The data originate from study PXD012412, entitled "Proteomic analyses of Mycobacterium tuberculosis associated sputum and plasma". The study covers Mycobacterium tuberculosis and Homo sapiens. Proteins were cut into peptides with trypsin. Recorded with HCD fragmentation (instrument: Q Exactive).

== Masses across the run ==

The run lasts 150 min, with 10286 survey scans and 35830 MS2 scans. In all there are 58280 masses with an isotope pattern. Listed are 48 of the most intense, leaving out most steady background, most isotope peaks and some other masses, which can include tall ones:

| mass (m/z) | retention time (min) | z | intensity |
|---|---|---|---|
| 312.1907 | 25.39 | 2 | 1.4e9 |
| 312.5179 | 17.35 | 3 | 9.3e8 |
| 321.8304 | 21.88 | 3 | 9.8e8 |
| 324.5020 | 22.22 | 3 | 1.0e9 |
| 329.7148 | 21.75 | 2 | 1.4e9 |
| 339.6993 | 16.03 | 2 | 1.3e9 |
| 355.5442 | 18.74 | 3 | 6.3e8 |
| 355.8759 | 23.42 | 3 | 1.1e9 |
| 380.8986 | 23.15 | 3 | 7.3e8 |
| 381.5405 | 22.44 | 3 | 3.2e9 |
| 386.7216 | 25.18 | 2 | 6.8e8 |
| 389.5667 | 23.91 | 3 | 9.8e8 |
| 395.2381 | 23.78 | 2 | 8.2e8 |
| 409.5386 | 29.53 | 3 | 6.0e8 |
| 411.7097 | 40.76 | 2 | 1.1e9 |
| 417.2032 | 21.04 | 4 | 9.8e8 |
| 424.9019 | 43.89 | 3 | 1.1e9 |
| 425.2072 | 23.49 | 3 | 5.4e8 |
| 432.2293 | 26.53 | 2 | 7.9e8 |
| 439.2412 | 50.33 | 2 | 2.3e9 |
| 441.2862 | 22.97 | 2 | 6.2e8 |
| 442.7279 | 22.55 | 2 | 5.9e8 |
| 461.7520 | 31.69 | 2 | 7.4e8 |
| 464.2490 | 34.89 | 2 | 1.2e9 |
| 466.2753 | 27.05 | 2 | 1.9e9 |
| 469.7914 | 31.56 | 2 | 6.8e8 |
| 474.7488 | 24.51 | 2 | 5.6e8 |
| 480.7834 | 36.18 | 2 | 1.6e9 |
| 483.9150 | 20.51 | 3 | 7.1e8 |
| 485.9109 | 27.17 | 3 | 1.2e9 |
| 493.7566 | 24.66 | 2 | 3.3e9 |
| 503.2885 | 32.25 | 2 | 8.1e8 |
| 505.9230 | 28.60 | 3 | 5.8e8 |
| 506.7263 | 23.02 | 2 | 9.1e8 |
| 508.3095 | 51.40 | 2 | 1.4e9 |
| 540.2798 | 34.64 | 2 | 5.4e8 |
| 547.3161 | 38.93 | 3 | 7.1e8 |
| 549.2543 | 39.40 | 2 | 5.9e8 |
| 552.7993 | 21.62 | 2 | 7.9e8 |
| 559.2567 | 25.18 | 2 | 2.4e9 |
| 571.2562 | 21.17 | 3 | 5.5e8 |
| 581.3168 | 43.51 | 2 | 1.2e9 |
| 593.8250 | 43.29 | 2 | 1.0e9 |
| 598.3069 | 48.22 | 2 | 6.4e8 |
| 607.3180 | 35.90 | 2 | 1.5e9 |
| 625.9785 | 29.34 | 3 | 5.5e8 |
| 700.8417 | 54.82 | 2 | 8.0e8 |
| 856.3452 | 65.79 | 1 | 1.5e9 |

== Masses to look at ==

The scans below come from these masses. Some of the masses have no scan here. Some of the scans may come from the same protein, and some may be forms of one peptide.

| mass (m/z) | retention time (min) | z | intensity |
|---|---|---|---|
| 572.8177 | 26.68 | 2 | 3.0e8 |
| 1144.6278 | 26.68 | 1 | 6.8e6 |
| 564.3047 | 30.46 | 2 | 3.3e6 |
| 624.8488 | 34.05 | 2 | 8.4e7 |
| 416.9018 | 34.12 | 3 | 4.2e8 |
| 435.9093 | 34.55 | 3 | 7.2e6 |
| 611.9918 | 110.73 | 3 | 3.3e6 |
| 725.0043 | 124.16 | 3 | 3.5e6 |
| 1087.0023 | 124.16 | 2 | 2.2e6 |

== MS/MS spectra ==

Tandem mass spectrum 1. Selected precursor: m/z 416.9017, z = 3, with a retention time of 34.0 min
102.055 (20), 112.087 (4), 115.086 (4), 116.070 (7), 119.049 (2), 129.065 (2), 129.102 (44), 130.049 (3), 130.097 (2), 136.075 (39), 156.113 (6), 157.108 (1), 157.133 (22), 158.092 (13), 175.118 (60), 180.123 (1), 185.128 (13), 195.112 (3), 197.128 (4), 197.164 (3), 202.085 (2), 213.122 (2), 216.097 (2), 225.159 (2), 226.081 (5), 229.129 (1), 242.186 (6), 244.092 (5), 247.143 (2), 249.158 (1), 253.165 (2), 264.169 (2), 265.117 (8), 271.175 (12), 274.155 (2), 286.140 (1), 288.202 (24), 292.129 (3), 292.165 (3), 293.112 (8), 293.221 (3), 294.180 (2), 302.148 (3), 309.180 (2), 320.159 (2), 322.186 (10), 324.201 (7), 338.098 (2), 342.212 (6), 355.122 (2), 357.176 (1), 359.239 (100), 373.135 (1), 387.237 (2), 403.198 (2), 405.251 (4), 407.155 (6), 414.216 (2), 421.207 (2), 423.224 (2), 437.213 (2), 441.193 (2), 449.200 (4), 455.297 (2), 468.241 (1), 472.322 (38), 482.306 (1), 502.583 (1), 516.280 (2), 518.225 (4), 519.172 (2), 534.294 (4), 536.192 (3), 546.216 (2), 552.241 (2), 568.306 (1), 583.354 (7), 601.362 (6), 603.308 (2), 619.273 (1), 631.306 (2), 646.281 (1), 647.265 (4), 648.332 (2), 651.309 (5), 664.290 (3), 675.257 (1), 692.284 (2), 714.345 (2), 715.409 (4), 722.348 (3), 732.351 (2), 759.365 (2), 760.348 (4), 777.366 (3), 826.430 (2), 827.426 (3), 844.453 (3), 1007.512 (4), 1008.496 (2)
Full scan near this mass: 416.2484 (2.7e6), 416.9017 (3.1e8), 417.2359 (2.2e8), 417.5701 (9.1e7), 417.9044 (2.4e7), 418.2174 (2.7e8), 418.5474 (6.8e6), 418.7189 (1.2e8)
Interpretation: LKYENELALR
Reliability: 99%
Source protein: Keratin, type I cytoskeletal 13 (KRT13, P13646) (or a close relative), a common contaminant
Fragment annotation:
y1+: 175.118
y2+: 288.202
y3+: 359.239
y3++: 180.123
y4+: 472.322
y5+: 601.362
y6+: 715.409
y7+: 844.453
y8+: 1007.512
y9++: 568.306
b2+: 242.186
b3+: 405.251
b4+: 534.294
b5+: 648.332
b6+: 777.366
y1-H2O+: 157.108
y1-NH3+: 158.092
y2-NH3+: 271.175
y3-NH3+: 342.212
y4-NH3+: 455.297
y5-H2O+: 583.354
y7-H2O+: 826.430
y7-NH3+: 827.426
y7-NH3++: 414.216
b2-NH3+: 225.159
b3-H2O+: 387.237
b4-H2O+: 516.280
b5-NH3+: 631.306
b6-H2O+: 759.365
b6-NH3+: 760.348
int(LA-CO): 157.133
int(LA): 185.128
int(EN-CO): 216.097
int(EN-H2O): 226.081
int(EN): 244.092
int(KY-CO): 264.169
int(YE-CO): 265.117
int(KY): 292.165
int(YE): 293.112
int(ENE-H2O): 355.122
int(NEL): 357.176
int(ENE): 373.135
int(KYE-H2O): 403.198
int(YEN): 407.155
int(KYE): 421.207
imm. E: 102.055
imm. R-NH3: 112.087
imm. Y: 136.075

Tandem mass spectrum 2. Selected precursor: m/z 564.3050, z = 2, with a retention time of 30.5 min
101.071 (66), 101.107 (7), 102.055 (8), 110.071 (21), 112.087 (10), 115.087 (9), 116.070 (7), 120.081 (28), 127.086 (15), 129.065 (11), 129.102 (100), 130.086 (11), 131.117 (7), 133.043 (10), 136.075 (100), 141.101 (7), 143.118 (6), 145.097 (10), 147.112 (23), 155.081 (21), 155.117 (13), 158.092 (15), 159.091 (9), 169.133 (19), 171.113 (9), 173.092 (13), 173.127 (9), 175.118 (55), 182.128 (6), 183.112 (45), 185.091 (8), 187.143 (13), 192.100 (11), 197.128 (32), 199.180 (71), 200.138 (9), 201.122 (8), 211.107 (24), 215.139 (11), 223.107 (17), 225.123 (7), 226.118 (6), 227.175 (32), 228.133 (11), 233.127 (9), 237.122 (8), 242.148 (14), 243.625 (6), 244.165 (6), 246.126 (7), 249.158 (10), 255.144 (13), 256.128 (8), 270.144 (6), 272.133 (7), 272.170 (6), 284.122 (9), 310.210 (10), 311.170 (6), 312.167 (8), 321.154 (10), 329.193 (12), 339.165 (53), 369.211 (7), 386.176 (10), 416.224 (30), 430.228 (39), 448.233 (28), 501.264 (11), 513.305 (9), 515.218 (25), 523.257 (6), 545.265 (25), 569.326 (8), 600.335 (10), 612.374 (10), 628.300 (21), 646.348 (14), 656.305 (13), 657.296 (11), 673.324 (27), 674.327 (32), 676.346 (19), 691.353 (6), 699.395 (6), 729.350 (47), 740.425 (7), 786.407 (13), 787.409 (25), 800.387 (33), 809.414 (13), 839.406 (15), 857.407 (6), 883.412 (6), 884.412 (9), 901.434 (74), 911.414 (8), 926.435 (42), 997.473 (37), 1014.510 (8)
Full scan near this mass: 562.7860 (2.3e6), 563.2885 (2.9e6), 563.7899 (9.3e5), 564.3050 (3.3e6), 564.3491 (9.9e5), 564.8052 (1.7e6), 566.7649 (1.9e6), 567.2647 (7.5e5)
Interpretation: ILTATIENN(-17.03)R
Reliability: 45%
Could also be: ILTATIEN(-17.03)NR (30%)
Source protein: Keratin, type I cytoskeletal 13 (KRT13, P13646) (or a close relative), a common contaminant, if the peptide is right
Fragment annotation for the first candidate:
y1+: 175.118
y2+: 272.133
y3+: 386.176
y4+: 515.218
y5+: 628.300
y6+: 729.350
y7+: 800.387
y8+: 901.434
y9+: 1014.510
b2+: 227.175
y1-NH3+: 158.092
y8-NH3+: 884.412
b3-H2O+: 310.210
a2+: 199.180
imm. E: 102.055
imm. R-NH3: 112.087

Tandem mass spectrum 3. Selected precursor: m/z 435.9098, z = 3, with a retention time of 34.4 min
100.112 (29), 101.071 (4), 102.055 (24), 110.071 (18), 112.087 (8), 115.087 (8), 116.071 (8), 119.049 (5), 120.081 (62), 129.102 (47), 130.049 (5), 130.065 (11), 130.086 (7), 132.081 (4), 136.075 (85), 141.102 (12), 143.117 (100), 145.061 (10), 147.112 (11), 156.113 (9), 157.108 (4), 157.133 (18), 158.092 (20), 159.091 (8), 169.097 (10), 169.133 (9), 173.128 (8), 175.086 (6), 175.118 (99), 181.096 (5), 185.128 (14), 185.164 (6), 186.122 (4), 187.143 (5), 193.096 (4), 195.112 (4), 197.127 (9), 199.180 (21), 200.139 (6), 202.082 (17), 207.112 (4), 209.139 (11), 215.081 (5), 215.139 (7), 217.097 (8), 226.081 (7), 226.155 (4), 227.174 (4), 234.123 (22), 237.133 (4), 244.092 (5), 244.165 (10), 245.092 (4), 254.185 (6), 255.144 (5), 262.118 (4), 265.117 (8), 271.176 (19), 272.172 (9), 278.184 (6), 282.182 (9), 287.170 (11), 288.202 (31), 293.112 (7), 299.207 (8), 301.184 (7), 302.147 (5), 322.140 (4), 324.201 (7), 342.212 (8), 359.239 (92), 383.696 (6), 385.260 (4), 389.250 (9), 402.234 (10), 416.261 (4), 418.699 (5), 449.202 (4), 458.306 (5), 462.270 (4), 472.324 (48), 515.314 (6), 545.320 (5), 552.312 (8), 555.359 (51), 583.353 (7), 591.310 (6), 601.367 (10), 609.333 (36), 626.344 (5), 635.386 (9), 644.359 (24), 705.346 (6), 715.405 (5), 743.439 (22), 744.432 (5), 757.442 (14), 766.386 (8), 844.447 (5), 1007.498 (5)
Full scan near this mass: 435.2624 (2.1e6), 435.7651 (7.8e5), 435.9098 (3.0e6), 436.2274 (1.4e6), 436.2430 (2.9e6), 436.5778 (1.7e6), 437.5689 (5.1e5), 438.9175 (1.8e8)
Relative to scan 1, the neutral mass is about 57.02 Da heavier. The peaks in common include scan 1's y1+, y2+, y3+, y4+, y5+, y6+, y7+ and y8+. Shifted by that mass: that scan's b2+ to 299.207, b3+ to 462.270, b4+ to 591.310, b5+ to 705.346.
Interpretation: (+57.02)-LKYENELALR
Reliability: 60%
Could also be: LK(+57.02)YENELALR (15%)
Source protein: Keratin, type I cytoskeletal 13 (KRT13, P13646) (or a close relative), a common contaminant, if the peptide is right
Fragment annotation for the first candidate:
y1+: 175.118
y2+: 288.202
y3+: 359.239
y4+: 472.324
y5+: 601.367
y5++: 301.184
y6+: 715.405
y7+: 844.447
y8+: 1007.498
b2+: 299.207
b3+: 462.270
b4+: 591.310
b5+: 705.346
y1-H2O+: 157.108
y1-NH3+: 158.092
y2-NH3+: 271.176
y3-NH3+: 342.212
y5-H2O+: 583.353
b2-NH3+: 282.182
b2-H2O++: 141.102
a1+: 143.117
int(LA-CO): 157.133
int(LA): 185.128
int(EN-H2O): 226.081
int(EN): 244.092
int(YE-CO): 265.117
int(YE): 293.112
imm. E: 102.055
imm. R-NH3: 112.087
imm. Y: 136.075

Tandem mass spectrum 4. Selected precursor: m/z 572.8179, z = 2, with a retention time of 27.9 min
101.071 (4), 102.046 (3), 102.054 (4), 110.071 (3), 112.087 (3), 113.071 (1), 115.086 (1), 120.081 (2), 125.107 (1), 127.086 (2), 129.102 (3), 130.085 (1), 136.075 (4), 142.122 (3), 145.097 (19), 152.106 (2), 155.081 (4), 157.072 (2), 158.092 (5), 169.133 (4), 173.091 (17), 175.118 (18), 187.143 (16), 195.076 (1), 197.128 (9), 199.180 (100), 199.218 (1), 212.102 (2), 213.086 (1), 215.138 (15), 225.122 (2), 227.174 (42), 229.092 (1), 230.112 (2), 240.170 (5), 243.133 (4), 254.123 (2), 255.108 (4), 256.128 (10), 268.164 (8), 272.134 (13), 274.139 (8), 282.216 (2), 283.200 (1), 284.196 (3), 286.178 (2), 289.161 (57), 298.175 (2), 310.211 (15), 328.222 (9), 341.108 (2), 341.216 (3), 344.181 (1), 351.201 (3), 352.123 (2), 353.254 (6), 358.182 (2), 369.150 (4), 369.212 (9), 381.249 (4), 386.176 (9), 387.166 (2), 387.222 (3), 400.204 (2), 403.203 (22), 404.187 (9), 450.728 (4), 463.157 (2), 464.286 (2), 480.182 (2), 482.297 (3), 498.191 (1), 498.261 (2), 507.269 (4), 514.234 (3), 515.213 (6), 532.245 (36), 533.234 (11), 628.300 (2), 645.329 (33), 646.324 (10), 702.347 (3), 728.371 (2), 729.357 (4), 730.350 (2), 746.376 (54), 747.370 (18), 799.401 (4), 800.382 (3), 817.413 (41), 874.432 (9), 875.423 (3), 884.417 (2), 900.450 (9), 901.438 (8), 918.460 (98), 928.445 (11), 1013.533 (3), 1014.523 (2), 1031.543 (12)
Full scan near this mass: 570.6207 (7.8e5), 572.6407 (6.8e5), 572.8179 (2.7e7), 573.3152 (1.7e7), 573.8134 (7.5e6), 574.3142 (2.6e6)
Interpretation: ILTATIENNR
Reliability: 99%
Source protein: Keratin, type I cytoskeletal 13 (KRT13, P13646) (or a close relative), a common contaminant
Fragment annotation:
y1+: 175.118
y2+: 289.161
y3+: 403.203
y4+: 532.245
y5+: 645.329
y6+: 746.376
y7+: 817.413
y8+: 918.460
y9+: 1031.543
b2+: 227.174
b3+: 328.222
y1-NH3+: 158.092
y2-NH3+: 272.134
y3-NH3+: 386.176
y4-H2O+: 514.234
y4-NH3+: 515.213
y5-NH3+: 628.300
y6-H2O+: 728.371
y7-H2O+: 799.401
y7-NH3+: 800.382
y7-H2O++: 400.204
y8-H2O+: 900.450
y8-NH3+: 901.438
y8-H2O++: 450.728
y9-H2O+: 1013.533
y9-NH3+: 1014.523
y9-H2O++: 507.269
b3-H2O+: 310.211
b4-H2O+: 381.249
b5-H2O+: 482.297
a2+: 199.180
int(TA-CO): 145.097
int(TA-H2O): 155.081
int(TA): 173.091
int(LT-CO): 187.143
int(LT-H2O): 197.128
int(LT): 215.138
int(IE-H2O): 225.122
int(NN): 229.092
int(IE): 243.133
int(TAT-H2O): 256.128
int(TAT): 274.139
int(TIE): 344.181
int(LTAT): 387.222
imm. E: 102.054
imm. R-NH3: 112.087

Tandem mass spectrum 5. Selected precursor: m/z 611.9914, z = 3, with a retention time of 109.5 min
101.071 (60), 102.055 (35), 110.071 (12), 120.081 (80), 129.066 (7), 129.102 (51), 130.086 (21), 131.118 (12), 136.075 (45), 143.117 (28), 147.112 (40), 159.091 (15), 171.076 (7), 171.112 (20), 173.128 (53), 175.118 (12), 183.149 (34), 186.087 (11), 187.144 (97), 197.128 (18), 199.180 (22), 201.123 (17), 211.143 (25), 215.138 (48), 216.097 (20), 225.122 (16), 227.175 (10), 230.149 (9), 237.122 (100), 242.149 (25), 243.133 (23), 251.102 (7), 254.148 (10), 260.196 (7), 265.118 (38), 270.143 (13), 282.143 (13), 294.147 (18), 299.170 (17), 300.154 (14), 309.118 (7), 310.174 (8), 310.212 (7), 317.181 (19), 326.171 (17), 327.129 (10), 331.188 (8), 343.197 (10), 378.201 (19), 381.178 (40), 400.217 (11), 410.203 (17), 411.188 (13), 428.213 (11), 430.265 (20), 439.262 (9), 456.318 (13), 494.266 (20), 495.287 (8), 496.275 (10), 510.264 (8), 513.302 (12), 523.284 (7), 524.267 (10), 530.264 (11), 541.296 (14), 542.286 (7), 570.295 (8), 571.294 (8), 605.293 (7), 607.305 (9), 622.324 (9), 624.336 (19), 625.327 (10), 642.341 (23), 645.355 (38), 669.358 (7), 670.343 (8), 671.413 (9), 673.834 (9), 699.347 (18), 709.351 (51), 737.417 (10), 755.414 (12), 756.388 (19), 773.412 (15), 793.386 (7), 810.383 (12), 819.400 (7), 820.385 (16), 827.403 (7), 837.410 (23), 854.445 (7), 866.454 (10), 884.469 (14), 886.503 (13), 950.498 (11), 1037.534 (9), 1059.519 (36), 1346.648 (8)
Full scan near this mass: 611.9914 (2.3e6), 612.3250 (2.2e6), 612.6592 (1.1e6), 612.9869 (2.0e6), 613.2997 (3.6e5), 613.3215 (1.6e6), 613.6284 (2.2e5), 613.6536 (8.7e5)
Interpretation: TLQGLEIELQSQLSM(+15.99)K
Reliability: 80%
Could also be: TIQGLEIELQSQLSM(+15.99)K (20%)
Source protein: Keratin, type I cytoskeletal 13 (KRT13, P13646) (or a close relative), a common contaminant
Fragment annotation for the first candidate:
y1+: 147.112
y2+: 294.147
y3+: 381.178
y4+: 494.266
y5+: 622.324
y6+: 709.351
y7+: 837.410
y8+: 950.498
b2+: 215.138
b3+: 343.197
b4+: 400.217
b5+: 513.302
b6+: 642.341
b8+: 884.469
y1-H2O+: 129.102
y1-NH3+: 130.086
y2-CH4SO+: 230.149
y3-CH4SO+: 317.181
y4-CH4SO+: 430.265
y5-NH3+: 605.293
y6-CH4SO+: 645.355
y7-CH4SO+: 773.412
y7-H2O+: 819.400
y7-NH3+: 820.385
y7-H2O++: 410.203
b2-H2O+: 197.128
b3-NH3+: 326.171
b5-H2O+: 495.287
b5-NH3+: 496.275
b6-H2O+: 624.336
b7-H2O+: 737.417
b8-H2O+: 866.454
a2+: 187.144
int(GLE-H2O): 282.143
int(LQG): 299.170
int(GLE): 300.154
int(QGLE): 428.213
imm. Q: 101.071
imm. E: 102.055

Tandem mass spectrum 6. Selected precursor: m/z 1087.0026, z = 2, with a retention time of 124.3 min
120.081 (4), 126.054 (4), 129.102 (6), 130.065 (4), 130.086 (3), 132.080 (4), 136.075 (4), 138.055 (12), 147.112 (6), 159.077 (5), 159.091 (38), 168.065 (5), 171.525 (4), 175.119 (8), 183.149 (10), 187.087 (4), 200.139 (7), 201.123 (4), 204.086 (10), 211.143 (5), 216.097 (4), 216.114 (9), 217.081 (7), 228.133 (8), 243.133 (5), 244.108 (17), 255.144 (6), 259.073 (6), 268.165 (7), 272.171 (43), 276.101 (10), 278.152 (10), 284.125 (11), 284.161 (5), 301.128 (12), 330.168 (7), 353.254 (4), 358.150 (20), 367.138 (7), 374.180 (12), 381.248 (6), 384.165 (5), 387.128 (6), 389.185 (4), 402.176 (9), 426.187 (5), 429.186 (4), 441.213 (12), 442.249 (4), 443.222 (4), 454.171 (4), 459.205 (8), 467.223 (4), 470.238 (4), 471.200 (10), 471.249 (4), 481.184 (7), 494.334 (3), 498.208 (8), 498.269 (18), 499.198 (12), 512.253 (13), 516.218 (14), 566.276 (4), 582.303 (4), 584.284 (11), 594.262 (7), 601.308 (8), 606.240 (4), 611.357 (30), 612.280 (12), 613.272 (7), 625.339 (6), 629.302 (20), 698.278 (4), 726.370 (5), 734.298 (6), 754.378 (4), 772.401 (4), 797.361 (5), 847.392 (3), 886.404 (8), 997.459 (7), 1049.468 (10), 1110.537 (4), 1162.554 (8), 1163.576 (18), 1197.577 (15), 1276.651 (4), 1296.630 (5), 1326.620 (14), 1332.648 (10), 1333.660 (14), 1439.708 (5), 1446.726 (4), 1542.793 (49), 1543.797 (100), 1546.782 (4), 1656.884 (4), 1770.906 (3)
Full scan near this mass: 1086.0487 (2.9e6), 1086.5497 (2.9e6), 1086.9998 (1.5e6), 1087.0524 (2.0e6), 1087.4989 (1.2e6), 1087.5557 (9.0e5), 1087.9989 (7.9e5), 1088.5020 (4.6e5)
Interpretation: TDLEM(+15.99)QIESLNEELAYMK
Reliability: 90%
Source protein: Keratin, type I cytoskeletal 13 (KRT13, P13646) (or a close relative), a common contaminant
Fragment annotation:
y1+: 147.112
y2+: 278.152
y3+: 441.213
y4+: 512.253
y5+: 625.339
y6+: 754.378
y8+: 997.459
y9+: 1110.537
y10+: 1197.577
y11+: 1326.620
y12+: 1439.708
b2+: 217.081
b3+: 330.168
b4+: 459.205
b5+: 606.240
b6+: 734.298
b7+: 847.392
y1-H2O+: 129.102
y1-NH3+: 130.086
imm. Y: 136.075
Probably co-isolated: SAGWNIPIGLLYC(+57.02)DLPEPR [z=2] - b2+ 159.077, y1+ 175.119, b3+ 216.097, y2+ 272.171, b4+ 402.176, y4+ 498.269, b5+ 516.218, b6+ 629.302, y6+ 726.370, y7+ 886.404, y8+ 1049.468, y9+ 1162.554, y11+ 1332.648, y13+ 1542.793

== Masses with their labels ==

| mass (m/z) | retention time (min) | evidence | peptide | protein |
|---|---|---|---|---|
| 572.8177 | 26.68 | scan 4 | ILTATIENNR | KRT13 (or a close relative), a contaminant |
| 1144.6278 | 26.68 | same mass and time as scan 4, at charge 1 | ILTATIENNR | KRT13 (or a close relative), a contaminant |
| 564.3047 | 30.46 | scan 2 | ILTATIENN(-17.03)R (only a guess) | KRT13 (or a close relative), a contaminant, if the peptide is right |
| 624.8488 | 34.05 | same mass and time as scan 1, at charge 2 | LKYENELALR | KRT13 (or a close relative), a contaminant |
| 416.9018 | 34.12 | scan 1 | LKYENELALR | KRT13 (or a close relative), a contaminant |
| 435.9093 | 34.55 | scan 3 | (+57.02)-LKYENELALR (uncertain) | KRT13 (or a close relative), a contaminant, if the peptide is right |
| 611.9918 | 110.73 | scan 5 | TLQGLEIELQSQLSM(+15.99)K (I or L uncertain) | KRT13 (or a close relative), a contaminant |
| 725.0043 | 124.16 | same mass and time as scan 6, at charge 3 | TDLEM(+15.99)QIESLNEELAYMK | KRT13 (or a close relative), a contaminant |
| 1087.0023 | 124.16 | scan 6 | TDLEM(+15.99)QIESLNEELAYMK | KRT13 (or a close relative), a contaminant |

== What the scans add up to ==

- Scans 1, 4, 5 and 6: 4 peptides of Keratin, type I cytoskeletal 13 (KRT13, P13646), a common contaminant. These scans cover residues 166-175, 192-201, 223-240 and 327-342 of its 458 residues. 3 of the peptides could also come from a close relative. Scans 2 and 3 may belong here too.